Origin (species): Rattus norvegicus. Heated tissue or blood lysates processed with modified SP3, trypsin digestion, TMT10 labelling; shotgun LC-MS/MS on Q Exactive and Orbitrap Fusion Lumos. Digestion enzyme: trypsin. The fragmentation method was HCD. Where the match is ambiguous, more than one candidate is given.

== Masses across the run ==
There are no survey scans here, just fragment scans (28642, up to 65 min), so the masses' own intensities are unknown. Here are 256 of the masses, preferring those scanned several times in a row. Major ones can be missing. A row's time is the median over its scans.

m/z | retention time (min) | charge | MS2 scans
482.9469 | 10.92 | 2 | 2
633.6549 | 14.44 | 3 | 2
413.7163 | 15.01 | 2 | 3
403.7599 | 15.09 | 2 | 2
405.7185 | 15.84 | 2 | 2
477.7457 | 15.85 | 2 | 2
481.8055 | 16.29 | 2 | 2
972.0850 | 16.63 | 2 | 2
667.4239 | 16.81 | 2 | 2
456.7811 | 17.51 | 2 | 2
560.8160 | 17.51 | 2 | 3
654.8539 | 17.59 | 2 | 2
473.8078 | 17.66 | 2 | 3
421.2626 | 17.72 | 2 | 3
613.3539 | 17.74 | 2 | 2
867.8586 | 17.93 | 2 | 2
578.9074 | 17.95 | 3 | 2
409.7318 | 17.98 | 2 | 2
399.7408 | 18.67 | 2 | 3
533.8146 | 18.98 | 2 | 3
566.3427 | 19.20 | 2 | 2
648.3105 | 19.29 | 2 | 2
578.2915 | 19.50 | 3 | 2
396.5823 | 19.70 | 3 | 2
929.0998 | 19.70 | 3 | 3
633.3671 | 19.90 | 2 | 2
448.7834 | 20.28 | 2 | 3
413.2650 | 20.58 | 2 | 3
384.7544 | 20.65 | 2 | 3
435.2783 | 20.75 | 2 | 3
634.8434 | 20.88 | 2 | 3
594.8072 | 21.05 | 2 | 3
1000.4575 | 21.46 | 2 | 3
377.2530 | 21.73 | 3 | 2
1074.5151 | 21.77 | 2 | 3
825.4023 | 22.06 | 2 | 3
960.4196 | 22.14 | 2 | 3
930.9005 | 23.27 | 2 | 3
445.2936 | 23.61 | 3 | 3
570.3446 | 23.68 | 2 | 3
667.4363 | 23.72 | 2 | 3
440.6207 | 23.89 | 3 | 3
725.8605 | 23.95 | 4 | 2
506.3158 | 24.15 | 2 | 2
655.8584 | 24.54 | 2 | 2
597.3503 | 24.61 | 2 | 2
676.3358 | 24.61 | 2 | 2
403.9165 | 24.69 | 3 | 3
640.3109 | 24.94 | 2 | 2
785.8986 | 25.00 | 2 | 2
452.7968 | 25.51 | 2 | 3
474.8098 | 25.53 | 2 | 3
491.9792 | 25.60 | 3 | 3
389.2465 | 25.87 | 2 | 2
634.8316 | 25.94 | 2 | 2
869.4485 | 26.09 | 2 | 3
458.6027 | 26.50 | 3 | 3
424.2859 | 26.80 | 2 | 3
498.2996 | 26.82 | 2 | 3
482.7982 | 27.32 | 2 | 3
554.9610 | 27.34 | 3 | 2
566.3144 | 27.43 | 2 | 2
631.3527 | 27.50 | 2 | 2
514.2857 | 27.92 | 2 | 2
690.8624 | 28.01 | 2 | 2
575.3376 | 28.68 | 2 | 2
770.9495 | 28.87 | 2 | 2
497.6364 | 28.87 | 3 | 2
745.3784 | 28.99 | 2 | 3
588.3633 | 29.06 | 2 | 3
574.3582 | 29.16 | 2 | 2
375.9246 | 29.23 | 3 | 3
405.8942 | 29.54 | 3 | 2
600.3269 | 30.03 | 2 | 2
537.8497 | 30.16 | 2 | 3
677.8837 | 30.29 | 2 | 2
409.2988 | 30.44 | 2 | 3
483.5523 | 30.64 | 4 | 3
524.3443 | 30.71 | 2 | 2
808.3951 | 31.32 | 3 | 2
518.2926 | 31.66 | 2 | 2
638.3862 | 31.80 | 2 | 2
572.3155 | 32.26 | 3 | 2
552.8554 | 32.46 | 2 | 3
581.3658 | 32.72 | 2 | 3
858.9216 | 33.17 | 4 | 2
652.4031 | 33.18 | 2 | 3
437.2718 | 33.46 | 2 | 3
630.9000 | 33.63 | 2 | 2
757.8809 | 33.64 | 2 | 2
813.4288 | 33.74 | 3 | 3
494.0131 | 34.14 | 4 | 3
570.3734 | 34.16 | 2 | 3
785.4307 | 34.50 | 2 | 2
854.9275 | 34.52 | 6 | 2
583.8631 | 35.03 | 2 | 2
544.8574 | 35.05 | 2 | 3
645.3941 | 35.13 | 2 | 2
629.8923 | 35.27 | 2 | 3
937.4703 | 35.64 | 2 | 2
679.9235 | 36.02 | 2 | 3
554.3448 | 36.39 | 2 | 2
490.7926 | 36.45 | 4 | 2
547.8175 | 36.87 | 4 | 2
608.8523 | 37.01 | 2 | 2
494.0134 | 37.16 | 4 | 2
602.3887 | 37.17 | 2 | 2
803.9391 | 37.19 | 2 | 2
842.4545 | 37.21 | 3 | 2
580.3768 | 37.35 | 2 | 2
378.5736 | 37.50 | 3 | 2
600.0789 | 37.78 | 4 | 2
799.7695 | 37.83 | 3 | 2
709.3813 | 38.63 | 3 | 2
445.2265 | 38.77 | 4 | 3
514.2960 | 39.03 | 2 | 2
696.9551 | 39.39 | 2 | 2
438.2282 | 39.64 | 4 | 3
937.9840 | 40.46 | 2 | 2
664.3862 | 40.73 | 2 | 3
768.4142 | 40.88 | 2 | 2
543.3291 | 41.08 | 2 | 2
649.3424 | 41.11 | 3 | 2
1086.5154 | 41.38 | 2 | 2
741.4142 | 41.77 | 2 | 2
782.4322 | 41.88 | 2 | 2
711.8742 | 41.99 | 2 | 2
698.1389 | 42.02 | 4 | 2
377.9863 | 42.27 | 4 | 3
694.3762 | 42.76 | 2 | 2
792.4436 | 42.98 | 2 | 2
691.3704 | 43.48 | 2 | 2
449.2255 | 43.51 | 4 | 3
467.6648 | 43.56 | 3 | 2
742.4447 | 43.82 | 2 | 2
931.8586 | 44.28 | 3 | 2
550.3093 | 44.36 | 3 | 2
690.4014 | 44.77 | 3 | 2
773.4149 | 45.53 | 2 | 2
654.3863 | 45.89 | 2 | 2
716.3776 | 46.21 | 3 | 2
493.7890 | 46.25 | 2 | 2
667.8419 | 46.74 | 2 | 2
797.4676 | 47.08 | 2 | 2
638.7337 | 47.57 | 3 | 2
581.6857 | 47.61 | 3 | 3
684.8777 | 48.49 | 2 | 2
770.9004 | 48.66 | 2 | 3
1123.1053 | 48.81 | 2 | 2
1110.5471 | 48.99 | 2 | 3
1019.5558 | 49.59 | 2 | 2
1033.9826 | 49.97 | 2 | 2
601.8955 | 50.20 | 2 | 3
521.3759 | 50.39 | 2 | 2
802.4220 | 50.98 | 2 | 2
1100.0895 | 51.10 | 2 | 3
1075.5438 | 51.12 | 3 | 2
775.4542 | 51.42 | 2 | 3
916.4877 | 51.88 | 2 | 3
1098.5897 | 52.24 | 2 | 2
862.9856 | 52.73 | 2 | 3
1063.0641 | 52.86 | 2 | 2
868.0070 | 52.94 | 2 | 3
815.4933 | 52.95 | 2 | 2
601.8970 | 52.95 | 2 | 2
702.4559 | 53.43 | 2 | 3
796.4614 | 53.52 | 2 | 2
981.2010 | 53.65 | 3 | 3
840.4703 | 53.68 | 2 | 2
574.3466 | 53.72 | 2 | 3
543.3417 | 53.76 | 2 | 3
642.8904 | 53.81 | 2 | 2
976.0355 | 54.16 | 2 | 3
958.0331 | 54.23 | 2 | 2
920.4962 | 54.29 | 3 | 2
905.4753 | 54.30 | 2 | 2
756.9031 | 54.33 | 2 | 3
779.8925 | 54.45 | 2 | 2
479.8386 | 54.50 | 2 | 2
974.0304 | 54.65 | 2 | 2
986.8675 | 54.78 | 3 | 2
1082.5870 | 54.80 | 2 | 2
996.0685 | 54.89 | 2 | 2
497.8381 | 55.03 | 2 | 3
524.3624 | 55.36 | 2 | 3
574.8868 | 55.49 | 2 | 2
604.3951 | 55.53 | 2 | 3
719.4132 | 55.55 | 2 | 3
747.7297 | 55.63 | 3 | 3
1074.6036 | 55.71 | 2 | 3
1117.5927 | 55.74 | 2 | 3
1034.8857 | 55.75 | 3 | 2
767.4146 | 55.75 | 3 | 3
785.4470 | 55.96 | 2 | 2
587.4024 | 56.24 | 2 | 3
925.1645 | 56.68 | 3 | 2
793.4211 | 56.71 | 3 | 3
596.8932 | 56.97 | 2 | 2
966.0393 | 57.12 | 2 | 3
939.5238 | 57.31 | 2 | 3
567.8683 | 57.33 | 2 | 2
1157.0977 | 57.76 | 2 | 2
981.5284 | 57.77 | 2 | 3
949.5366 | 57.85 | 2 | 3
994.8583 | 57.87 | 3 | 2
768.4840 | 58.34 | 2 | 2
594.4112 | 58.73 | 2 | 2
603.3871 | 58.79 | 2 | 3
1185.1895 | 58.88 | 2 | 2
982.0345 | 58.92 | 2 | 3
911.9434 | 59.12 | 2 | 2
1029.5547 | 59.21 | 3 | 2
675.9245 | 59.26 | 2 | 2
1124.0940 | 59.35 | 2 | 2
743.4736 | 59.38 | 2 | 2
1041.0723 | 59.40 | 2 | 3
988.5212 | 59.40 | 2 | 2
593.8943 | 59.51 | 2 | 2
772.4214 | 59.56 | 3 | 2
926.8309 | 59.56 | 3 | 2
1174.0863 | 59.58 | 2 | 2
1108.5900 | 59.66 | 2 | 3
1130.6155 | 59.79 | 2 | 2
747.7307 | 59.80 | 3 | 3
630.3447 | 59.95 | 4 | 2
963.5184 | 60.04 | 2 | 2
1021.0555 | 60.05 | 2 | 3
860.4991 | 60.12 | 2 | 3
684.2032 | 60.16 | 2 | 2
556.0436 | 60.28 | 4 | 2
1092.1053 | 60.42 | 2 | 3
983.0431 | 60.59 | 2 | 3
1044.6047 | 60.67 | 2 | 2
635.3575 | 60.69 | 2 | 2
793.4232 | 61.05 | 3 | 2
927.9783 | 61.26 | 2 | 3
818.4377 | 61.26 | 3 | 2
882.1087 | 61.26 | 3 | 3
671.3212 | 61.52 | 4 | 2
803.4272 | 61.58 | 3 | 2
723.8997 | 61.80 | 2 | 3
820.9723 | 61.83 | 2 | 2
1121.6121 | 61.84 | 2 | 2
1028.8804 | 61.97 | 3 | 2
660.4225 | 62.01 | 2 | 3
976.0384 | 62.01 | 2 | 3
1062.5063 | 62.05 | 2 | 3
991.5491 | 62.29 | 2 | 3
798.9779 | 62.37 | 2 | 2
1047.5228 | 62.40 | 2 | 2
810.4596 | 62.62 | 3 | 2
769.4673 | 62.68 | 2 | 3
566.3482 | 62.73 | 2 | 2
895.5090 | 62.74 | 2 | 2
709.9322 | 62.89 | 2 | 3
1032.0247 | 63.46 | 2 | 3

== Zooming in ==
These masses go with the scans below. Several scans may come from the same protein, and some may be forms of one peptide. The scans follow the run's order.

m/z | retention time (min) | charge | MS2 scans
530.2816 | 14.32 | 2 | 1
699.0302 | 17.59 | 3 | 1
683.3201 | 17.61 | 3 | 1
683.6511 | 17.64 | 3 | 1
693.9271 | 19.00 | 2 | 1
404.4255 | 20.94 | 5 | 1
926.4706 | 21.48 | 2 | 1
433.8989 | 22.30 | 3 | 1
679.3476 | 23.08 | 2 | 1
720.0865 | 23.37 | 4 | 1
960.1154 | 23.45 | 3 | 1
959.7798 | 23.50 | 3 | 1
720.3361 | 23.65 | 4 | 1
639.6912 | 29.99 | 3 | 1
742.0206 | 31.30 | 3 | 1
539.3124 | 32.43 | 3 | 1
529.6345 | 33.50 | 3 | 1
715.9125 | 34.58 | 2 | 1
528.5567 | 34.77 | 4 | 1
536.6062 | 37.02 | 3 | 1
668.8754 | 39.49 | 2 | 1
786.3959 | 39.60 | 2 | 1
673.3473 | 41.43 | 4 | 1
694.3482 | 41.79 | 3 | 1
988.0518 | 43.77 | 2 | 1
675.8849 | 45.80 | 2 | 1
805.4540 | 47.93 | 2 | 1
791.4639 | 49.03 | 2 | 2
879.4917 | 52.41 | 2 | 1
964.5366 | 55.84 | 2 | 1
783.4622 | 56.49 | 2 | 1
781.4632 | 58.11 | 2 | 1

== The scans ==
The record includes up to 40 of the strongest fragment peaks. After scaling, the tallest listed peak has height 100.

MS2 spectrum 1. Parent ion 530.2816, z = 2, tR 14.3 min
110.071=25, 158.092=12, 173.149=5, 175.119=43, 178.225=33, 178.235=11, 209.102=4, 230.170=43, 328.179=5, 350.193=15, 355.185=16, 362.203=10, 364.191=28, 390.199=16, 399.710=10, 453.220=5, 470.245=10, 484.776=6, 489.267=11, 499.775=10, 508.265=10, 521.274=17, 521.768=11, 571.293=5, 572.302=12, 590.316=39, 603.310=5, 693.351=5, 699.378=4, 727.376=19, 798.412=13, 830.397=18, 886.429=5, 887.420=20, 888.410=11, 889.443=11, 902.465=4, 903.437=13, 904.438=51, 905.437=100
Proposed peptides:
  [TMT6plex]-C[Carbamidomethyl]VTHASR (very high, 99%)
Peak labels: 230.170 [whole tag] | 175.119 [y1+] | 590.316 [b3+] | 364.191 [b4++] | 110.071 [Imm-H] | 727.376 [b4+] | 521.274 [precursor-H2O++] | 355.185 [b4-H2O++] | 390.199 [b1+] | 798.412 [b5+] | 572.302 [b3-H2O+] | 158.092 [y1-NH3+] | 489.267 [b2+] | 521.768 [precursor-NH3++] | 362.203 [a1+] | 470.245 [y4+] | 399.710 [b5++] | 453.220 [y4-NH3+] | 571.293 [y5+] | 699.378 [a4+] | 209.102 [int(HA)]

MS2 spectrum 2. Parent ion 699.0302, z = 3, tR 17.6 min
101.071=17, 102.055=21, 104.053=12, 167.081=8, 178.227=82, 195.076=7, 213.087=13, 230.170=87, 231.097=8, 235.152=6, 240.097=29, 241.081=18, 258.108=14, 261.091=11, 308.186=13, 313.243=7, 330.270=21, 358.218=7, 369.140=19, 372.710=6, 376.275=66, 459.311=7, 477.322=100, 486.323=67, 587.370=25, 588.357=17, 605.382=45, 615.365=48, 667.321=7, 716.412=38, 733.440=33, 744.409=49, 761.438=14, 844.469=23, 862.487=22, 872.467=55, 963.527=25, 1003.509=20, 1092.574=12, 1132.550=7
Proposed peptides:
  K[TMT6plex]QEEQMETEQQTK[TMT6plex] (very high, 98%)
Peak labels: 477.322 [y2+] | 230.170 [whole tag] | 486.323 [b2+] | 376.275 [y1+] | 872.467 [b5+] | 744.409 [b4+] | 615.365 [b3+] | 605.382 [y3+] | 716.412 [y4-NH3+] | 733.440 [y4+] | 240.097 [int(QE-H2O)] | 587.370 [a3+] | 963.527 [y6+] | 844.469 [y5-H2O+] | 862.487 [y5+] | 102.055 [Imm-E] | 330.270 [a1+] | 1003.509 [b6+] | 101.071 [Imm-Q] | 588.357 [y3-NH3+] | 258.108 [int(QE)] | 213.087 [int(ET-H2O)] | 308.186 [b3++] | 1092.574 [y7+] | 104.053 [Imm-M] | 261.091 [int(ME)] | 231.097 [int(ET)] | 358.218 [y4-H2O++] | 1132.550 [b7+] | 459.311 [y2-H2O+] | 372.710 [b4++] | 235.152 [b2-NH3++]

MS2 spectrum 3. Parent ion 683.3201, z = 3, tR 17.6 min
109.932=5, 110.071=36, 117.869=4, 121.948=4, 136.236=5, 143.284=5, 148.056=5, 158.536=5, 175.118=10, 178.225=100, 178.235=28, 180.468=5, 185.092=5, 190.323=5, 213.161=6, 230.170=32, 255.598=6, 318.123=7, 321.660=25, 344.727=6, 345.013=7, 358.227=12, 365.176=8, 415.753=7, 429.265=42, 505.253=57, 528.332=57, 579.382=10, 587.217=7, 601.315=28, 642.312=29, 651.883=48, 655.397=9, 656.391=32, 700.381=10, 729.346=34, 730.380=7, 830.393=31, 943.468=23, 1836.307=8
Proposed peptides:
  [TMT6plex]-QAVQNGDM[Oxidation]ETSHGIC[Carbamidomethyl]R (very high, 99%)
Peak labels: 528.332 [b3+] | 505.253 [y4+] | 429.265 [b2+] | 110.071 [Imm-H] | 729.346 [y6+] | 656.391 [b4+] | 230.170 [whole tag] | 830.393 [y7+] | 642.312 [y5+] | 321.660 [y5++] | 358.227 [b1+] | 175.118 [y1+] | 365.176 [y6++] | 318.123 [y2-NH3+]

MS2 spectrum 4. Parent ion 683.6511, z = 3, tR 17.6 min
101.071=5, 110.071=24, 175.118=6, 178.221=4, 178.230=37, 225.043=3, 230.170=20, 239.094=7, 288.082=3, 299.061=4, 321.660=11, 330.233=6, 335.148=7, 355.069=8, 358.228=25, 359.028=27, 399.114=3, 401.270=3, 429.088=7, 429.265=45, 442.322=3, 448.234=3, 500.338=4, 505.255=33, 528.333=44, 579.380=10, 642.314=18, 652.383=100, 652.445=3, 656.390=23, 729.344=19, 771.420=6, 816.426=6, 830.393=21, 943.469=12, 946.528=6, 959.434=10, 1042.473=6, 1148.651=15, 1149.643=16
Relative to scan 3, the neutral mass is about 0.99 Da heavier. Shared peaks include scan 3's b3+, b4+, y1+, y4+, y5+, y5++, y6+ and y7+.
Proposed peptides:
  [TMT6plex]-QAVQN[Deamidated]GDM[Oxidation]ETSHGIC[Carbamidomethyl]R (very high, 99%)
Peak labels: 429.265 [b2+] | 528.333 [b3+] | 505.255 [y4+] | 358.228 [b1+] | 110.071 [Imm-H] | 656.390 [b4+] | 830.393 [y7+] | 230.170 [whole tag] | 729.344 [y6+] | 642.314 [y5+] | 943.469 [b7+] | 321.660 [y5++] | 959.434 [y8+] | 335.148 [y2+] | 771.420 [b5+] | 330.233 [a1+] | 175.118 [y1+] | 1042.473 [y9-CH4SO+] | 101.071 [Imm-Q] | 500.338 [a3+] | 288.082 [int(N[Deamidated]GD)] | 448.234 [y3+] | 401.270 [a2+]

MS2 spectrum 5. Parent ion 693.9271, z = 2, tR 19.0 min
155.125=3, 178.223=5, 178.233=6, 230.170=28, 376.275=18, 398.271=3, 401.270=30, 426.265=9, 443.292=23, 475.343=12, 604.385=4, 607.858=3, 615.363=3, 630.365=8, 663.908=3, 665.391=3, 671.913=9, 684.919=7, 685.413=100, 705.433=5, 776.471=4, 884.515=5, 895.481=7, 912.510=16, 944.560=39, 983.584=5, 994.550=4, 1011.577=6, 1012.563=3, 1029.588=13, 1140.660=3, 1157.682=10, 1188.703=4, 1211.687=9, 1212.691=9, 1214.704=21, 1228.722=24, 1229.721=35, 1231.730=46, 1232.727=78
Proposed peptides:
  [TMT6plex]-GRPAATEVK[TMT6plex] (very high, 99%)
Peak labels: 685.413 [precursor-NH3++] | 944.560 [y7+] | 230.170 [whole tag] | 443.292 [b2+] | 376.275 [y1+] | 912.510 [b7+] | 475.343 [y2+] | 426.265 [b2-NH3+] | 895.481 [b7-NH3+] | 684.919 [precursor-H2O++] | 1011.577 [b8+] | 705.433 [y4+] | 884.515 [a7+] | 983.584 [a8+] | 604.385 [y3+] | 994.550 [b8-NH3+] | 776.471 [y5+] | 665.391 [b5-NH3+]

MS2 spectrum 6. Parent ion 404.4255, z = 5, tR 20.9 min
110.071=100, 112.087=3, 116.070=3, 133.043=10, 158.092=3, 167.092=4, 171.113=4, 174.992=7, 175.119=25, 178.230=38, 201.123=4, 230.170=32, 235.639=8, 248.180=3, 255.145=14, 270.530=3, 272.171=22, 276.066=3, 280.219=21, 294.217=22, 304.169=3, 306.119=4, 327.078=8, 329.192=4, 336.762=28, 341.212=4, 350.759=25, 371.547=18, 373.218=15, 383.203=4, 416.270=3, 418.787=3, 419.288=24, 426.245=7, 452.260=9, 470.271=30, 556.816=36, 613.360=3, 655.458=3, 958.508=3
Proposed peptides:
  [TMT6plex]-K[TMT6plex]IHC[Carbamidomethyl]DLEGHPTPR (very high, 99%)
Peak labels: 110.071 [Imm-H] | 556.816 [b5++] | 230.170 [whole tag] | 470.271 [y4+] | 350.759 [b2++] | 175.119 [y1+] | 419.288 [b3++] | 294.217 [b1++] | 272.171 [y2+] | 371.547 [b5+++] | 373.218 [y3+] | 255.145 [y2-NH3+] | 133.043 [Imm-C(cam)] | 452.260 [b7+++] | 235.639 [y4++] | 158.092 [y1-NH3+] | 112.087 [Imm-R-NH3] | 276.066 [int(C[Carbamidomethyl]D)] | 613.360 [b6++] | 304.169 [y5++]

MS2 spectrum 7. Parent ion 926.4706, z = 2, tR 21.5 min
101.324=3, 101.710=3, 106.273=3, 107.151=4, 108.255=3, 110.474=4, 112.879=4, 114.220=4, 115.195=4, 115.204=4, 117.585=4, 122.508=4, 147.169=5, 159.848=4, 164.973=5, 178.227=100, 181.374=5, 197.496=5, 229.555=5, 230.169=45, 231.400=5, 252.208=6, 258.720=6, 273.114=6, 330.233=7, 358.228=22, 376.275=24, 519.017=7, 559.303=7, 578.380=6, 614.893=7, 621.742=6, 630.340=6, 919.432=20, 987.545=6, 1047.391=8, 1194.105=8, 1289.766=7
Proposed peptides:
  [TMT6plex]-QSNASSDVEAEEK[TMT6plex] (high, 90%)
Peak labels: 230.169 [whole tag] | 376.275 [y1+] | 358.228 [b1+] | 919.432 [b7+] | 330.233 [a1+] | 559.303 [b3+] | 630.340 [b4+]

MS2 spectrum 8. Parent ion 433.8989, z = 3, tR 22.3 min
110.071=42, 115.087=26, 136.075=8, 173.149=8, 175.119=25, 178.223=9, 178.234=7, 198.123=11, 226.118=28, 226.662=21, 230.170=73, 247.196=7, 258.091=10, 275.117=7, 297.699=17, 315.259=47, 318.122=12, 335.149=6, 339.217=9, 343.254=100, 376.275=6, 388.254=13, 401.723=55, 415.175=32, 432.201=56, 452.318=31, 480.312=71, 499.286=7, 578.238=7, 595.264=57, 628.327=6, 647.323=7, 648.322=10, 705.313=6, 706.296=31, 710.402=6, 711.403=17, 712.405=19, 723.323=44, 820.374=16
Proposed peptides:
  [TMT6plex]-LHPQYPC[Carbamidomethyl]R (very high, 99%)
Peak labels: 343.254 [b1+] | 230.170 [whole tag] | 480.312 [b2+] | 595.264 [y4+] | 432.201 [y3+] | 315.259 [a1+] | 723.323 [y5+] | 110.071 [Imm-H] | 415.175 [y3-NH3+] | 706.296 [y5-NH3+] | 452.318 [a2+] | 226.118 [int(PQ)] | 175.119 [y1+] | 820.374 [y6+] | 318.122 [y2-NH3+] | 198.123 [int(PQ-CO)] | 258.091 [int(PC[Carbamidomethyl])] | 136.075 [Imm-Y] | 578.238 [y4-NH3+] | 335.149 [y2+]

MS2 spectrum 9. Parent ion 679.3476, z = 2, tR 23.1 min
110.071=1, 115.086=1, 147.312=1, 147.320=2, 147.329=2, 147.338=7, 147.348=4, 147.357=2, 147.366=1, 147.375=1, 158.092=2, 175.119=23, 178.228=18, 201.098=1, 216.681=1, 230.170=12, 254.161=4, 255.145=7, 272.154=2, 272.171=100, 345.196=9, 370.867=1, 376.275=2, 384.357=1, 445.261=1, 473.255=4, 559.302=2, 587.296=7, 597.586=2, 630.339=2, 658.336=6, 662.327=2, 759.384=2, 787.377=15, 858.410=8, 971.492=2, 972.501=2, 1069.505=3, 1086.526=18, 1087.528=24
Proposed peptides:
  [TMT6plex]-DQNAEALDPR (very high, 99%)
Peak labels: 272.171 [y2+] | 1087.528 [b8+ isotope] | 175.119 [y1+] | 1086.526 [b8+] | 787.377 [b5+] | 230.170 [whole tag] | 345.196 [b1+] | 858.410 [b6+] | 587.296 [b3+] | 255.145 [y2-NH3+] | 658.336 [b4+] | 473.255 [b2+] | 254.161 [y2-H2O+] | 1069.505 [b8-NH3+] | 759.384 [a5+] | 630.339 [a4+] | 158.092 [y1-NH3+] | 559.302 [a3+] | 971.492 [b7+] | 445.261 [a2+]

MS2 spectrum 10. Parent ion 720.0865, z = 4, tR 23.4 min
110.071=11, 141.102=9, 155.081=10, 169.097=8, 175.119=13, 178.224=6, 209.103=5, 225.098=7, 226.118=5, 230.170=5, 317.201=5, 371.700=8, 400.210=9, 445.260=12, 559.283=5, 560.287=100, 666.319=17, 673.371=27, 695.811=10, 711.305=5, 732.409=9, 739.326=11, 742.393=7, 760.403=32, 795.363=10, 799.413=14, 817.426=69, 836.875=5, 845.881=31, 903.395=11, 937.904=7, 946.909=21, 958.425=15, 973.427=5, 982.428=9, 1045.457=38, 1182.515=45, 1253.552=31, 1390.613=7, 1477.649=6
Proposed peptides:
  [TMT6plex]-SQDLSGPASN[Deamidated]GGVSHAHSYEAQYER (very high, 99%)
Peak labels: 560.287 [b3+] | 817.426 [b6+] | 1182.515 [y9+] | 1045.457 [y8+] | 760.403 [b5+] | 1253.552 [y10+] | 845.881 [y15++] | 673.371 [b4+] | 946.909 [y17++] | 666.319 [y5+] | 958.425 [y7+] | 799.413 [b6-H2O+] | 175.119 [y1+] | 445.260 [b2+] | 110.071 [Imm-H] | 903.395 [y16++] | 739.326 [y12++] | 155.081 [int(GP)] | 795.363 [y6+] | 695.811 [y11++] | 982.428 [y18++] | 141.102 [int(PA-CO)] | 732.409 [a5+] | 169.097 [int(PA)] | 225.098 [int(SH)] | 1390.613 [y11+] | 742.393 [b5-H2O+] | 937.904 [y17-H2O++] | 1477.649 [y12+] | 317.201 [b1+] | 230.170 [whole tag] | 209.103 [int(HA)] | 973.427 [y18-H2O++] | 226.118 [int(GPA)] | 836.875 [y15-H2O++]

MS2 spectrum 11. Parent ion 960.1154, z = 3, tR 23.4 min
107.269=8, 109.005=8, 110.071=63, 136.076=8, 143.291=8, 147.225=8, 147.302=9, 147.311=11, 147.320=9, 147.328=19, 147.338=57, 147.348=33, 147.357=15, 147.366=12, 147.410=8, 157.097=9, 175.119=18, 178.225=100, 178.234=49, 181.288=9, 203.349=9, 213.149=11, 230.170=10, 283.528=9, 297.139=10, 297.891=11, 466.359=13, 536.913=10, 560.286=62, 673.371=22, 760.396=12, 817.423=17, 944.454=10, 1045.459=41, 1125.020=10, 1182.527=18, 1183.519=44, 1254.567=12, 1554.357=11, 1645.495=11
Proposed peptides:
  [TMT6plex]-SQDLSGPASN[Deamidated]GGVSHAHSYEAQYER isolated at M+1 (moderate, 80%)
  [TMT6plex]-SQDLSGPASNGGVSHAHSYEAQYER isolated at M+2 (very low, 10%)
The extra dalton could be deamidation or an isotope peak.
Peak labels under the best match: 110.071 [Imm-H] | 560.286 [b3+] | 1045.459 [y8+] | 673.371 [b4+] | 175.119 [y1+] | 1182.527 [y9+] | 817.423 [b6+] | 760.396 [b5+] | 230.170 [whole tag] | 136.076 [Imm-Y]

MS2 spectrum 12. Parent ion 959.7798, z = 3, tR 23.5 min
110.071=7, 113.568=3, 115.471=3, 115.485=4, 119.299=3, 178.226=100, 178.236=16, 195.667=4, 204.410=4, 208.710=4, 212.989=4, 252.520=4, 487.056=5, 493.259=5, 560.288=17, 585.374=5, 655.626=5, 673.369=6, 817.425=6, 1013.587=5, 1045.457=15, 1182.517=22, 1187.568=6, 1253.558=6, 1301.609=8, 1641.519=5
Same neutral mass as scan 10, at another charge and at about the same time. Recurring here: scan 10's b3+, b4+, b6+, y8+, y9+ and y10+.
Proposed peptides:
  [TMT6plex]-SQDLSGPASN[Deamidated]GGVSHAHSYEAQYER (high, 90%)
Peak labels: 1182.517 [y9+] | 560.288 [b3+] | 1045.457 [y8+] | 1301.609 [b12+] | 110.071 [Imm-H] | 817.425 [b6+] | 1253.558 [y10+] | 673.369 [b4+] | 1187.568 [b10+]

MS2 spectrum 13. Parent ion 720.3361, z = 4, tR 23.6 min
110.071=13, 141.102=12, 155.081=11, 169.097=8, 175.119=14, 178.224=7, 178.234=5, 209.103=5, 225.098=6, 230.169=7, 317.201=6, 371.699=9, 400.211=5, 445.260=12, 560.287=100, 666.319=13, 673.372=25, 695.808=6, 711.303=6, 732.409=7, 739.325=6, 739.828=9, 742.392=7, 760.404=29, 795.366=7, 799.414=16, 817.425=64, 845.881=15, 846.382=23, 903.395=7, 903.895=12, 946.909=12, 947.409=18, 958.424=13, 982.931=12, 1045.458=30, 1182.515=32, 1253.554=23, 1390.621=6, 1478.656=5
Proposed peptides:
  [TMT6plex]-SQDLSGPASN[Deamidated]GGVSHAHSYEAQYER isolated at M+1 (high, 90%)
Peak labels: 560.287 [b3+] | 817.425 [b6+] | 1182.515 [y9+] | 1045.458 [y8+] | 760.404 [b5+] | 673.372 [b4+] | 1253.554 [y10+] | 846.382 [y15++ isotope] | 947.409 [y17++ isotope] | 799.414 [b6-H2O+] | 845.881 [y15++] | 175.119 [y1+] | 666.319 [y5+] | 958.424 [y7+] | 110.071 [Imm-H] | 903.895 [y16++ isotope] | 946.909 [y17++] | 141.102 [int(PA-CO)] | 445.260 [b2+] | 155.081 [int(GP)] | 739.828 [y12++ isotope] | 169.097 [int(PA)] | 795.366 [y6+] | 732.409 [a5+] | 903.395 [y16++] | 742.392 [b5-H2O+] | 230.169 [whole tag] | 1390.621 [y11+] | 317.201 [b1+] | 695.808 [y11++] | 225.098 [int(SH)] | 739.325 [y12++] | 209.103 [int(HA)]

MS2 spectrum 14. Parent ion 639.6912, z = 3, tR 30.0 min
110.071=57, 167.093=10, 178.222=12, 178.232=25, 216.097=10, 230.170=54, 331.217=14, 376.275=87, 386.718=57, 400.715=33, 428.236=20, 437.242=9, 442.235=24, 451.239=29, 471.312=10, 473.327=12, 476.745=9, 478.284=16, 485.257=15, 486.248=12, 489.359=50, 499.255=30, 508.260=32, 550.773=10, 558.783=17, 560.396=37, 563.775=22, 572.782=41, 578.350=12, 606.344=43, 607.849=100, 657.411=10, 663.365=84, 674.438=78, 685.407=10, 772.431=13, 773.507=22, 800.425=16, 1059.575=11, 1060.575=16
Proposed peptides:
  [TMT6plex]-TFQGHTNEVNAIK[TMT6plex] (very high, 99%)
Peak labels: 376.275 [y1+] | 663.365 [b4+] | 674.438 [y4+] | 110.071 [Imm-H] | 230.170 [whole tag] | 489.359 [y2+] | 606.344 [b3+] | 572.782 [b8++] | 560.396 [y3+] | 400.715 [b5++] | 508.260 [b7++] | 499.255 [b7-H2O++] | 451.239 [b6++] | 442.235 [b6-H2O++] | 563.775 [b8-H2O++] | 773.507 [y5+] | 800.425 [b5+] | 478.284 [b2+] | 331.217 [b1+] | 772.431 [a5+] | 578.350 [a3+] | 657.411 [y4-NH3+] | 216.097 [int(TN)]

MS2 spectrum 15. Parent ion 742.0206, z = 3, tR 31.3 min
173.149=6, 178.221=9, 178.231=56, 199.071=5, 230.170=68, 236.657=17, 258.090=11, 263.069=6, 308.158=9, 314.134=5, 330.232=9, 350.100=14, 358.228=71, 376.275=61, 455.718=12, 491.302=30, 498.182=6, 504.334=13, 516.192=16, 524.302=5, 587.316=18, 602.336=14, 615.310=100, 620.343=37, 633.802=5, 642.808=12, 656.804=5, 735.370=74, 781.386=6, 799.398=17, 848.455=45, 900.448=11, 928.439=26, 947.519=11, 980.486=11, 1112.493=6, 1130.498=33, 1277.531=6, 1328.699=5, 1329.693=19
Proposed peptides:
  [TMT6plex]-QPC[Carbamidomethyl]PSESDM[Oxidation]VIDEDK[TMT6plex] (very high, 99%)
Peak labels: 615.310 [b3+] | 735.370 [y4+] | 358.228 [b1+] | 230.170 [whole tag] | 376.275 [y1+] | 848.455 [y5+] | 620.343 [y3+] | 1130.498 [b8+] | 491.302 [y2+] | 928.439 [b6+] | 587.316 [a3+] | 799.398 [b5+] | 516.192 [int(PSESD)] | 602.336 [y3-H2O+] | 350.100 [int(SDM[Oxidation])] | 947.519 [y6+] | 258.090 [int(PC[Carbamidomethyl])] | 900.448 [a6+] | 330.232 [a1+] | 1277.531 [b9+] | 263.069 [int(DM[Oxidation])] | 781.386 [b5-H2O+] | 1112.493 [b8-H2O+] | 314.134 [int(PSE)]

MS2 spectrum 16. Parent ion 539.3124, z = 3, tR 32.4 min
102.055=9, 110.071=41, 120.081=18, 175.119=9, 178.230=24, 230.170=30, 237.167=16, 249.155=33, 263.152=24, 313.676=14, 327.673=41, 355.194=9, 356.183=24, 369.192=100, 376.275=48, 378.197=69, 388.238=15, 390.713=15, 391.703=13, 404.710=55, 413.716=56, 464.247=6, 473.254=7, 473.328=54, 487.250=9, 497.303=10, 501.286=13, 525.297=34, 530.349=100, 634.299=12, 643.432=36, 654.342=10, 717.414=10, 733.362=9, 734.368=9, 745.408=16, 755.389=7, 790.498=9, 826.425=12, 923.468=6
Proposed peptides:
  [TMT6plex]-GTHETAFLGPK[TMT6plex] (very high, 99%)
Peak labels: 369.192 [b5-H2O++] | 530.349 [y3+] | 378.197 [b5++] | 413.716 [b6++] | 404.710 [b6-H2O++] | 473.328 [y2+] | 376.275 [y1+] | 327.673 [b4++] | 110.071 [Imm-H] | 643.432 [y4+] | 525.297 [b3+] | 230.170 [whole tag] | 263.152 [b3++] | 120.081 [Imm-F] | 237.167 [y2++] | 388.238 [b2+] | 826.425 [b6+] | 497.303 [a3+] | 654.342 [b4+] | 102.055 [Imm-E] | 487.250 [b7++] | 790.498 [y5+] | 755.389 [b5+]

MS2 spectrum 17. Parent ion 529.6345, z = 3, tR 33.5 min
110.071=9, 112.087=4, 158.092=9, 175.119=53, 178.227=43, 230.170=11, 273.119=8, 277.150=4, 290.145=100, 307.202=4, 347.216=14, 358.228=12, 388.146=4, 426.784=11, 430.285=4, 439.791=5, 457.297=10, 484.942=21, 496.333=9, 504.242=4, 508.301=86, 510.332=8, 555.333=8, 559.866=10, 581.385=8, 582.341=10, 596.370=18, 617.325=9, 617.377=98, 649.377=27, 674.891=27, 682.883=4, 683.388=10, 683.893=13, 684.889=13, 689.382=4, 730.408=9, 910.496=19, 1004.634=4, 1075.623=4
Proposed peptides:
  [TMT6plex]-QVRPM[Oxidation]LLVDDR (very high, 99%)
Peak labels: 290.145 [y2+] | 508.301 [precursor-CH4SO+++] | 175.119 [y1+] | 649.377 [b9++] | 910.496 [y8-CH4SO+] | 596.370 [b3-NH3+] | 347.216 [b4-NH3++] | 358.228 [b1+] | 230.170 [whole tag] | 457.297 [b2+] | 730.408 [y6+] | 617.325 [y5+] | 158.092 [y1-NH3+] | 273.119 [y2-NH3+] | 504.242 [y4+] | 307.202 [b3++] | 112.087 [Imm-R-NH3] | 388.146 [y3-NH3+]

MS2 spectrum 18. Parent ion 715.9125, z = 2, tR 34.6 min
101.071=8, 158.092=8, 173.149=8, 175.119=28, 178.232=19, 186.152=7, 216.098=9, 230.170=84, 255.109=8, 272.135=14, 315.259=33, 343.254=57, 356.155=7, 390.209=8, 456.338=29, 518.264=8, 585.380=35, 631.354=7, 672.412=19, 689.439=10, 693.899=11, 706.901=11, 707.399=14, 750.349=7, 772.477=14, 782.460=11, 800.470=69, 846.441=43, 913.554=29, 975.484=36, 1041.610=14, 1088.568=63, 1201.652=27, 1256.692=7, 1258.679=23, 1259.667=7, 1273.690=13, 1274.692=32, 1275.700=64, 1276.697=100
Proposed peptides:
  [TMT6plex]-LIESQIQTNR (very high, 99%)
Peak labels: 230.170 [whole tag] | 800.470 [b5+] | 1088.568 [y9+] | 343.254 [b1+] | 846.441 [y7+] | 975.484 [y8+] | 585.380 [b3+] | 315.259 [a1+] | 913.554 [b6+] | 456.338 [b2+] | 175.119 [y1+] | 672.412 [b4+] | 707.399 [precursor-NH3++] | 1041.610 [b7+] | 272.135 [y2-NH3+] | 772.477 [a5+] | 706.901 [precursor-H2O++] | 782.460 [b5-H2O+] | 216.098 [int(SQ)] | 101.071 [Imm-Q] | 518.264 [y4+] | 158.092 [y1-NH3+] | 390.209 [y3+] | 631.354 [y5+] | 1256.692 [b9+]

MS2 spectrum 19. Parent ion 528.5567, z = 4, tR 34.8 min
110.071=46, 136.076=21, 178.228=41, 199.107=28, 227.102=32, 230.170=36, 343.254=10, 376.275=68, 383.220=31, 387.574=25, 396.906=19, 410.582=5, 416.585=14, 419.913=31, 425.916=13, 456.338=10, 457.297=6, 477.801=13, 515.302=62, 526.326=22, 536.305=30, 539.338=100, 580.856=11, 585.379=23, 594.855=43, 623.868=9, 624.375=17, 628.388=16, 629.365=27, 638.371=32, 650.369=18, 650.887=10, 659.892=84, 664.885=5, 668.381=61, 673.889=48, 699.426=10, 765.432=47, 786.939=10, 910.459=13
Proposed peptides:
  [TMT6plex]-GIDLAVRPHSAPEYK[TMT6plex] (very high, 99%)
Peak labels: 539.338 [y2+] | 376.275 [y1+] | 515.302 [b3+] | 668.381 [y3+] | 673.889 [b11++] | 765.432 [y4+] | 110.071 [Imm-H] | 594.855 [b9++] | 230.170 [whole tag] | 638.371 [b10++] | 227.102 [int(PE)] | 383.220 [y4++] | 199.107 [int(PE-CO)] | 629.365 [b10-H2O++] | 526.326 [b8++] | 136.076 [Imm-Y] | 396.906 [b9+++] | 650.369 [y3-H2O+] | 628.388 [b4+] | 425.916 [b10+++] | 477.801 [b7++] | 786.939 [b13++] | 699.426 [b5+] | 664.885 [b11-H2O++]

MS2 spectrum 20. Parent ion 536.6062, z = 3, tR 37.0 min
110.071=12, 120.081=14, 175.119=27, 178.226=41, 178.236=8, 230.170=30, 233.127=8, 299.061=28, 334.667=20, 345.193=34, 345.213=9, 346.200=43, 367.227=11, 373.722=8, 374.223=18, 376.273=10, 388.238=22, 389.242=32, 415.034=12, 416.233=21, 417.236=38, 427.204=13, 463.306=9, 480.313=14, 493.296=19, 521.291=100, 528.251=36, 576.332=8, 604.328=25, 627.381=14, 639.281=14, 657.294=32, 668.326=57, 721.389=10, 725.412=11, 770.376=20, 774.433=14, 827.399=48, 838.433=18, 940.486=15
Proposed peptides:
  [TMT6plex]-GSFM[Oxidation]LGLETHDR (very high, 99%)
Peak labels: 521.291 [b3+] | 668.326 [b4+] | 827.399 [y7+] | 528.251 [y4+] | 657.294 [y5+] | 230.170 [whole tag] | 175.119 [y1+] | 604.328 [b4-CH4SO+] | 770.376 [y6+] | 493.296 [a3+] | 374.223 [b2+] | 838.433 [b6+] | 940.486 [y8+] | 639.281 [y5-H2O+] | 774.433 [b6-CH4SO+] | 120.081 [Imm-F] | 427.204 [y3+] | 110.071 [Imm-H]

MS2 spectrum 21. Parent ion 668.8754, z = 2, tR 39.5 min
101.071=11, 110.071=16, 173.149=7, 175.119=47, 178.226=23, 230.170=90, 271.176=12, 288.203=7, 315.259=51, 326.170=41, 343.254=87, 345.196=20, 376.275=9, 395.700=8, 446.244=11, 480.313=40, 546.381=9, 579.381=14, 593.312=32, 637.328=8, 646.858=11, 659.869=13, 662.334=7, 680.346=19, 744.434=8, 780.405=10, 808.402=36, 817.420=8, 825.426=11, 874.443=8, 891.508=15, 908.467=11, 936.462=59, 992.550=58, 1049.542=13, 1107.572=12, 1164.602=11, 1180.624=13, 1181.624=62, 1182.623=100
Proposed peptides:
  [TMT6plex]-DTFSQQILR (very high, 99%)
Peak labels: 230.170 [whole tag] | 936.462 [b6+] | 992.550 [y8+] | 175.119 [y1+] | 808.402 [b5+] | 593.312 [b3+] | 345.196 [b1+] | 680.346 [b4+] | 891.508 [y7+] | 1049.542 [b7+] | 659.869 [precursor-H2O++] | 271.176 [y2-NH3+] | 101.071 [Imm-Q] | 908.467 [a6+] | 446.244 [b2+] | 780.405 [a5+] | 744.434 [y6+] | 288.203 [y2+] | 662.334 [b4-H2O+]

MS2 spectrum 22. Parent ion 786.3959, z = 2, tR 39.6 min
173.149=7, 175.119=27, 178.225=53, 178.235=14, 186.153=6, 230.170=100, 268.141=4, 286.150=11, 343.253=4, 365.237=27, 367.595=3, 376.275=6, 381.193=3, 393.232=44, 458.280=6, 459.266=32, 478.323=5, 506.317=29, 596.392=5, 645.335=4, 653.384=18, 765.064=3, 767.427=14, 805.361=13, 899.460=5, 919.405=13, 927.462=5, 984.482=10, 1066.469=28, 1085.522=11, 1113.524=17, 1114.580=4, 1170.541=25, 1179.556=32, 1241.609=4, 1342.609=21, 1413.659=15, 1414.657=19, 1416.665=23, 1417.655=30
Proposed peptides:
  [TMT6plex]-YLFNC[Carbamidomethyl]GEGVQR (very high, 99%)
Peak labels: 230.170 [whole tag] | 393.232 [b1+] | 1179.556 [y10+] | 459.266 [y4+] | 506.317 [b2+] | 1066.469 [y9+] | 365.237 [a1+] | 175.119 [y1+] | 1170.541 [b8+] | 653.384 [b3+] | 1113.524 [b7+] | 767.427 [b4+] | 919.405 [y8+] | 805.361 [y7+] | 286.150 [y2-NH3+] | 1085.522 [a7+] | 984.482 [b6+] | 899.460 [a5+] | 927.462 [b5+] | 478.323 [a2+] | 645.335 [y6+]

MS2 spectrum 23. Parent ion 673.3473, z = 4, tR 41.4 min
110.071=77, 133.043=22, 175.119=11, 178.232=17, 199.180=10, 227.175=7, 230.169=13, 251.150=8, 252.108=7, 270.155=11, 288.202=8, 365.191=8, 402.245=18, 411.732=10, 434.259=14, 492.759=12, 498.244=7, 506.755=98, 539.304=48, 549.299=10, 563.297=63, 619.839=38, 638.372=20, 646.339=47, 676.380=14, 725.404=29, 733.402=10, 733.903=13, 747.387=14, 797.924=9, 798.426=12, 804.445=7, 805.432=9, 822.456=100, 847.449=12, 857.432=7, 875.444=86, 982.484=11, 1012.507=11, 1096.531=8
Proposed peptides:
  [TMT6plex]-FGPDTQHLILNENC[Carbamidomethyl]PSVHNLR (very high, 99%)
Peak labels: 822.456 [y7+] | 506.755 [b7++] | 875.444 [b6+] | 110.071 [Imm-H] | 563.297 [b8++] | 539.304 [y4+] | 646.339 [b4+] | 619.839 [b9++] | 725.404 [y6+] | 133.043 [Imm-C(cam)] | 638.372 [y5+] | 402.245 [y3+] | 434.259 [b2+] | 676.380 [b10++] | 747.387 [b5+] | 230.169 [whole tag] | 733.903 [b11++ isotope] | 847.449 [a6+] | 798.426 [b12++ isotope] | 175.119 [y1+] | 1012.507 [b7+] | 270.155 [y4++] | 982.484 [y8+] | 733.402 [b11++] | 411.732 [y7++] | 199.180 [int(LI-CO)] | 805.432 [y7-NH3+] | 797.924 [b12++] | 251.150 [int(HL)] | 365.191 [int(HNL)] | 288.202 [y2+] | 1096.531 [y9+] | 227.175 [int(LI)] | 252.108 [int(HN)] | 857.432 [b6-H2O+] | 498.244 [b7-NH3++] | 804.445 [y7-H2O+]

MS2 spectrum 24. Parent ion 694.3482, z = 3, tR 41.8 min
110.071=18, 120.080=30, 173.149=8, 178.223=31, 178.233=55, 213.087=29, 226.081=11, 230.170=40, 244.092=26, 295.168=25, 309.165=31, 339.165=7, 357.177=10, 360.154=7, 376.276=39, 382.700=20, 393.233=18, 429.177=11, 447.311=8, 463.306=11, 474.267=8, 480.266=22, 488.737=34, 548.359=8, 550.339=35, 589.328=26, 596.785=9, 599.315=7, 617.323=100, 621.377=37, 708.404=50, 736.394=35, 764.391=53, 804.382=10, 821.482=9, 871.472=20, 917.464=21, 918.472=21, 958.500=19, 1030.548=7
Proposed peptides:
  [TMT6plex]-YSHFPDFSYSASSK[TMT6plex] (very high, 99%)
Peak labels: 617.323 [b3+] | 764.391 [b4+] | 708.404 [y5+] | 230.170 [whole tag] | 376.276 [y1+] | 621.377 [y4+] | 550.339 [y3+] | 736.394 [a4+] | 488.737 [b6++] | 309.165 [b3++] | 120.080 [Imm-F] | 213.087 [int(PD)] | 589.328 [a3+] | 480.266 [b2+] | 382.700 [b4++] | 871.472 [y6+] | 958.500 [y7+] | 393.233 [b1+] | 110.071 [Imm-H] | 463.306 [y2+] | 596.785 [b8-H2O++] | 599.315 [b3-H2O+] | 360.154 [int(FPD)]

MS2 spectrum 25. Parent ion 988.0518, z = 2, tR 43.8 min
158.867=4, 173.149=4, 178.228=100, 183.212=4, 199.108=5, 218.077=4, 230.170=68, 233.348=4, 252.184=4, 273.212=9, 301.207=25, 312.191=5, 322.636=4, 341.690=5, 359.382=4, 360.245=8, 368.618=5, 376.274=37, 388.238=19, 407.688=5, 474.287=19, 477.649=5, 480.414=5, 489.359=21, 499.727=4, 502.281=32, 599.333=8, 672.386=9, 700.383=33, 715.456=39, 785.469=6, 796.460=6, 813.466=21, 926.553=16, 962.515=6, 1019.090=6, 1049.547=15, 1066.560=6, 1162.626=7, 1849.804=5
Proposed peptides:
  [TMT6plex]-ASNPTLLSSC[Carbamidomethyl]PEIK[TMT6plex] (very high, 99%)
Peak labels: 230.170 [whole tag] | 715.456 [y4+] | 376.274 [y1+] | 700.383 [b5+] | 502.281 [b3+] | 301.207 [b1+] | 813.466 [b6+] | 489.359 [y2+] | 474.287 [a3+] | 388.238 [b2+] | 926.553 [b7+] | 1049.547 [y7+] | 273.212 [a1+] | 672.386 [a5+] | 599.333 [b4+] | 360.245 [a2+] | 1162.626 [y8+] | 785.469 [a6+] | 962.515 [y6+] | 312.191 [int(PTL)] | 199.108 [int(PT)]

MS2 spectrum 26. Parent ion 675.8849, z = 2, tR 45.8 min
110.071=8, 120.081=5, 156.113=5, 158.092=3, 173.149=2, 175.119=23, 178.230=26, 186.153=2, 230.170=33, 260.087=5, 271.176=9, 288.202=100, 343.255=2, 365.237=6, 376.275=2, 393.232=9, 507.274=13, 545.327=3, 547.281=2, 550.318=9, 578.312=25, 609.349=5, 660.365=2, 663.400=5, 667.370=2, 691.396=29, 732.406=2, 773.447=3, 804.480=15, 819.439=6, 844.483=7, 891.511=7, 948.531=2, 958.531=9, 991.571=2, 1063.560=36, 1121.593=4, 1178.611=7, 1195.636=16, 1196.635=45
Proposed peptides:
  [TMT6plex]-YNALLSGDLR (very high, 99%)
Peak labels: 288.202 [y2+] | 1063.560 [b8+] | 230.170 [whole tag] | 691.396 [b4+] | 578.312 [b3+] | 175.119 [y1+] | 804.480 [b5+] | 507.274 [b2+] | 271.176 [y2-NH3+] | 550.318 [a3+] | 393.232 [b1+] | 958.531 [y9+] | 891.511 [b6+] | 844.483 [y8+] | 365.237 [a1+] | 260.087 [int(SGD)] | 663.400 [a4+] | 158.092 [y1-NH3+] | 773.447 [y7+] | 948.531 [b7+] | 547.281 [y5+] | 660.365 [y6+] | 667.370 [precursor-NH3++]

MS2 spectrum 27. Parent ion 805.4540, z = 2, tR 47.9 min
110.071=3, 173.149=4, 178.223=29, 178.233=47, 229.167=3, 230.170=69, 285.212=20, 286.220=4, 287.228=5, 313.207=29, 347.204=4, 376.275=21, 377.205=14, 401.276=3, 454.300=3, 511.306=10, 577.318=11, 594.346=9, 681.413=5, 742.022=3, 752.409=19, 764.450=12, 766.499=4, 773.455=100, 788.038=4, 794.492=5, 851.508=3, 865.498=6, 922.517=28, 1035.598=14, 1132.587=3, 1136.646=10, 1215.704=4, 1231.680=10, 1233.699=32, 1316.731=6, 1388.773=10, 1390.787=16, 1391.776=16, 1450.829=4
Proposed peptides:
  [TMT6plex]-M[Oxidation]PTLGLGTW[Dioxidation]K[TMT6plex] (high, 90%)
Peak labels: 773.455 [precursor-CH4SO++] | 230.170 [whole tag] | 1233.699 [y9+] | 922.517 [y6+] | 376.275 [y1+] | 752.409 [y4+] | 377.205 [b1+] | 1035.598 [y7+] | 577.318 [y2-NH3+] | 1136.646 [y8+] | 511.306 [b3-CH4SO+] | 594.346 [y2+] | 865.498 [y5+] | 681.413 [b5-CH4SO+] | 794.492 [b6-CH4SO+] | 1215.704 [y9-H2O+]

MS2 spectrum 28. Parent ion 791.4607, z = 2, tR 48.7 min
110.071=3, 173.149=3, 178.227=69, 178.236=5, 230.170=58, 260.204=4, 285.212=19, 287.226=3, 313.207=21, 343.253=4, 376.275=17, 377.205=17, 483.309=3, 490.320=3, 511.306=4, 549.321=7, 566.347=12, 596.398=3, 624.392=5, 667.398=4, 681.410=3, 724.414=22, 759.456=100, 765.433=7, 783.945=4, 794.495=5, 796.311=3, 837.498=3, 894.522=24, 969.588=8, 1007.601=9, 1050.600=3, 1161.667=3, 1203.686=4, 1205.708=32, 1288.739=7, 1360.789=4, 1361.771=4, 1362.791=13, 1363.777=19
Relative to scan 27, the neutral mass is about 27.99 Da lighter. Recurring here: scan 27's b1+ and y1+. Shifted by that mass: that scan's y2+ to 566.347, y4+ to 724.414, y5+ to 837.498, y6+ to 894.522, y7+ to 1007.601.
Proposed peptides:
  [TMT6plex]-M[Oxidation]PTLGLGTW[Trp->Kynurenin]K[TMT6plex] (high, 90%)
Peak labels: 759.456 [precursor-CH4SO++] | 230.170 [whole tag] | 1205.708 [y9+] | 894.522 [y6+] | 724.414 [y4+] | 377.205 [b1+] | 376.275 [y1+] | 566.347 [y2+] | 1007.601 [y7+] | 549.321 [y2-NH3+] | 794.495 [b6-CH4SO+] | 624.392 [b4-CH4SO+] | 667.398 [y3+] | 511.306 [b3-CH4SO+] | 837.498 [y5+] | 681.410 [b5-CH4SO+]

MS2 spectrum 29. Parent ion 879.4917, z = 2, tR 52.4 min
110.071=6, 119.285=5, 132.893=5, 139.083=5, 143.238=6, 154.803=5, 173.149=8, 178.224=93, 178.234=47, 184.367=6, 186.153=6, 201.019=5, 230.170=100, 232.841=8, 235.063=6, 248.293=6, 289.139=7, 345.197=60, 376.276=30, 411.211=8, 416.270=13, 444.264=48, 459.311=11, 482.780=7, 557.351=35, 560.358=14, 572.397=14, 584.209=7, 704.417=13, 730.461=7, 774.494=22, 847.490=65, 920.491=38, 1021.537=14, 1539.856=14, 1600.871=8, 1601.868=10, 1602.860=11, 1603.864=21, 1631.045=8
Proposed peptides:
  [TMT6plex]-DVLFTDTITM[Oxidation]K[TMT6plex] (very high, 99%)
Peak labels: 230.170 [whole tag] | 847.490 [precursor-CH4SO++] | 345.197 [b1+] | 444.264 [b2+] | 920.491 [b6+] | 557.351 [b3+] | 376.276 [y1+] | 774.494 [y5-CH4SO+] | 560.358 [y3-CH4SO+] | 1021.537 [b7+] | 416.270 [a2+] | 704.417 [b4+] | 459.311 [y2-CH4SO+]

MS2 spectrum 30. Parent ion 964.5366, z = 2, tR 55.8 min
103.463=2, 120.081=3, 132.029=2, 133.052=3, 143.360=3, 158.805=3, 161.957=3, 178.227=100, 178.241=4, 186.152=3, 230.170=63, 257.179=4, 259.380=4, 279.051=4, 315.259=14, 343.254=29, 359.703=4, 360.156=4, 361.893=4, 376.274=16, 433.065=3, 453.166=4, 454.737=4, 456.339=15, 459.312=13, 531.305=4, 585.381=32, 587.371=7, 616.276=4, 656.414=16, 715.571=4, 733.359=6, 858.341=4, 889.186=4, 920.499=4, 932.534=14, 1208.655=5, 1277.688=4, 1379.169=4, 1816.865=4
Proposed peptides:
  [TMT6plex]-ILEAPDFYVQM[Oxidation]K[TMT6plex] (very high, 98%)
Peak labels: 230.170 [whole tag] | 585.381 [b3+] | 343.254 [b1+] | 656.414 [b4+] | 376.274 [y1+] | 456.339 [b2+] | 932.534 [precursor-CH4SO++] | 315.259 [a1+] | 459.312 [y2-CH4SO+] | 587.371 [y3-CH4SO+] | 1208.655 [y8-CH4SO+] | 1277.688 [b9+] | 360.156 [int(PDF)] | 120.081 [Imm-F]

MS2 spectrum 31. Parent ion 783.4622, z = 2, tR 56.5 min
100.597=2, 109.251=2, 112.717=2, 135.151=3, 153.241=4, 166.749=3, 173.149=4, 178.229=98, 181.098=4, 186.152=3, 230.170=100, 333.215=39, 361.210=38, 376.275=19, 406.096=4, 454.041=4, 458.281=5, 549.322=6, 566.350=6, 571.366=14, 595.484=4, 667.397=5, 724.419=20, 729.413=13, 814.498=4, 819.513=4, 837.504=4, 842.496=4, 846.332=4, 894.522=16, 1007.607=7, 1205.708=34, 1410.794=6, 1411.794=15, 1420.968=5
Against scan 28, this peptide measures about 16.00 Da lighter. The peaks in common include that scan's y1+, y2+, y3+, y4+, y5+, y6+, y7+ and y9+. Shifted by that mass: that scan's b1+ to 361.210.
Proposed peptides:
  [TMT6plex]-MPTLGLGTW[Trp->Kynurenin]K[TMT6plex] (high, 90%)
Peak labels: 230.170 [whole tag] | 333.215 [a1+] | 361.210 [b1+] | 1205.708 [y9+] | 724.419 [y4+] | 376.275 [y1+] | 894.522 [y6+] | 729.413 [b5+] | 1007.607 [y7+] | 549.322 [y2-NH3+] | 566.350 [y2+] | 667.397 [y3+] | 842.496 [b6+] | 837.504 [y5+]

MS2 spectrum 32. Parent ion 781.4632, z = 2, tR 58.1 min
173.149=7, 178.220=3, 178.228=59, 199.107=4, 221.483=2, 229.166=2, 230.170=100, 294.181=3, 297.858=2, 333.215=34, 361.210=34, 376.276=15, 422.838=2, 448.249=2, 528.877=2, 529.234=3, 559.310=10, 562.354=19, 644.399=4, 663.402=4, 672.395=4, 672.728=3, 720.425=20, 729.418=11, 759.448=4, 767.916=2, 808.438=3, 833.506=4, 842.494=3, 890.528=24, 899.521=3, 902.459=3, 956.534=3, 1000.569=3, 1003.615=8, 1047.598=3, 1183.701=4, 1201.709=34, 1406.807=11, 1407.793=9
Compared with scan 31, the neutral mass is about 4.00 Da lighter. The peaks in common include that scan's b1+, b5+, b6+ and y1+. Moved by the same mass: scan 31's y2+ to 562.354, y3+ to 663.402, y4+ to 720.425, y5+ to 833.506, y6+ to 890.528.
Proposed peptides:
  [TMT6plex]-MPTLGLGTWK[TMT6plex] (very high, 99%)
Peak labels: 230.170 [whole tag] | 1201.709 [y9+] | 333.215 [a1+] | 361.210 [b1+] | 890.528 [y6+] | 720.425 [y4+] | 562.354 [y2+] | 376.276 [y1+] | 729.418 [b5+] | 559.310 [b3+] | 1003.615 [y7+] | 644.399 [a4+] | 1183.701 [y9-H2O+] | 833.506 [y5+] | 663.402 [y3+] | 672.395 [b4+] | 199.107 [int(PT)] | 899.521 [b7+] | 842.494 [b6+] | 1000.569 [b8+]

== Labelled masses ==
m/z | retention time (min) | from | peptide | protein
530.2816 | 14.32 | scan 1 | [TMT6plex]-C[Carbamidomethyl]VTHASR | Pum1
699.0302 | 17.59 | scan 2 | K[TMT6plex]QEEQMETEQQTK[TMT6plex] | Psip1
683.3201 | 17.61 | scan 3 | [TMT6plex]-QAVQNGDM[Oxidation]ETSHGIC[Carbamidomethyl]R | Ipo13
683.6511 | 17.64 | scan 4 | [TMT6plex]-QAVQN[Deamidated]GDM[Oxidation]ETSHGIC[Carbamidomethyl]R | Ipo13
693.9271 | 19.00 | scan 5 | [TMT6plex]-GRPAATEVK[TMT6plex] | Psip1
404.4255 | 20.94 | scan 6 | [TMT6plex]-K[TMT6plex]IHC[Carbamidomethyl]DLEGHPTPR | Tktl2
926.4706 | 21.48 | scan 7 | [TMT6plex]-QSNASSDVEAEEK[TMT6plex] | Psip1
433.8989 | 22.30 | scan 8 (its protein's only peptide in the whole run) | [TMT6plex]-LHPQYPC[Carbamidomethyl]R | Resp18 (rests on one peptide)
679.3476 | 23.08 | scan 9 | [TMT6plex]-DQNAEALDPR | Ankrd13a
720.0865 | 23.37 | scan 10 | [TMT6plex]-SQDLSGPASN[Deamidated]GGVSHAHSYEAQYER | Ankrd13a
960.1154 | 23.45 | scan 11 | [TMT6plex]-SQDLSGPASN[Deamidated]GGVSHAHSYEAQYER isolated at M+1 (uncertain) | Ankrd13a
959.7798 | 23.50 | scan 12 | [TMT6plex]-SQDLSGPASN[Deamidated]GGVSHAHSYEAQYER | Ankrd13a
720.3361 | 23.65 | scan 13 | [TMT6plex]-SQDLSGPASN[Deamidated]GGVSHAHSYEAQYER isolated at M+1 | Ankrd13a
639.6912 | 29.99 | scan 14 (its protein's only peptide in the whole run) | [TMT6plex]-TFQGHTNEVNAIK[TMT6plex] | Tbl1xr1 (rests on one peptide)
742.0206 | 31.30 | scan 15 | [TMT6plex]-QPC[Carbamidomethyl]PSESDM[Oxidation]VIDEDK[TMT6plex] | Psip1
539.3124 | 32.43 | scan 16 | [TMT6plex]-GTHETAFLGPK[TMT6plex] | Psip1 (or a close relative)
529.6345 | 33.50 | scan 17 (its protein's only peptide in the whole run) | [TMT6plex]-QVRPM[Oxidation]LLVDDR | Hdhd2 (rests on one peptide)
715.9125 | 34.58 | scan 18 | [TMT6plex]-LIESQIQTNR | Tktl2
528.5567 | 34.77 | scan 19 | [TMT6plex]-GIDLAVRPHSAPEYK[TMT6plex] | Elac2
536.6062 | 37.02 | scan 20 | [TMT6plex]-GSFM[Oxidation]LGLETHDR | Cops5
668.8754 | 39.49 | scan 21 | [TMT6plex]-DTFSQQILR | Ipo13
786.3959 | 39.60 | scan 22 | [TMT6plex]-YLFNC[Carbamidomethyl]GEGVQR | Elac2
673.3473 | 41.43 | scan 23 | [TMT6plex]-FGPDTQHLILNENC[Carbamidomethyl]PSVHNLR | Elac2
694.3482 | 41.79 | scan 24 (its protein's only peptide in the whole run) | [TMT6plex]-YSHFPDFSYSASSK[TMT6plex] | Bbx (rests on one peptide)
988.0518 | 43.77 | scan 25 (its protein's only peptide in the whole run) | [TMT6plex]-ASNPTLLSSC[Carbamidomethyl]PEIK[TMT6plex] | Plpbp (rests on one peptide)
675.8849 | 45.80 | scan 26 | [TMT6plex]-YNALLSGDLR | Slc27a3
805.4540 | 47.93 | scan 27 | [TMT6plex]-M[Oxidation]PTLGLGTW[Dioxidation]K[TMT6plex] | Akr1b1
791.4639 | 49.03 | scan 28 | [TMT6plex]-M[Oxidation]PTLGLGTW[Trp->Kynurenin]K[TMT6plex] | Akr1b1
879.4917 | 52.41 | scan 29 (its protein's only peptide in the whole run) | [TMT6plex]-DVLFTDTITM[Oxidation]K[TMT6plex] | Rictor (rests on one peptide)
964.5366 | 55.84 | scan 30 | [TMT6plex]-ILEAPDFYVQM[Oxidation]K[TMT6plex] | Ankrd13a
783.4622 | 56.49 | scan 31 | [TMT6plex]-MPTLGLGTW[Trp->Kynurenin]K[TMT6plex] | Akr1b1
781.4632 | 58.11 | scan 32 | [TMT6plex]-MPTLGLGTWK[TMT6plex] | Akr1b1

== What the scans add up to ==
- Scans 2, 5, 7, 15 and 16: 5 peptides of PC4 and SFRS1-interacting protein (Psip1, Q812D1). These scans cover residues 46-56, 101-113, 180-188, 201-215 and 315-327 of its 528 residues. 1 of the peptides could also come from a close relative.
- Scans 3, 4 and 21: 2 peptides of Importin-13 (Ipo13, Q9JM04). These scans cover residues 295-310 and 924-932 of its 963 residues.
- Scans 6 and 18: 2 peptides of transketolase (Tktl2, D3ZHE7). These scans cover residues 104-116 and 278-287 of its 627 residues.
- Scans 9, 10, 11, 12, 13 and 30: 3 peptides of Ankyrin repeat domain 13a (Ankrd13a, A0A8I5ZL63). These scans cover residues 250-259, 335-346 and 721-745 of its 809 residues.
- Scans 19, 22 and 23: 3 peptides of Zinc phosphodiesterase ELAC protein 2 (Elac2, Q8CGS5). These scans cover residues 77-87, 154-168 and 360-380 of its 827 residues.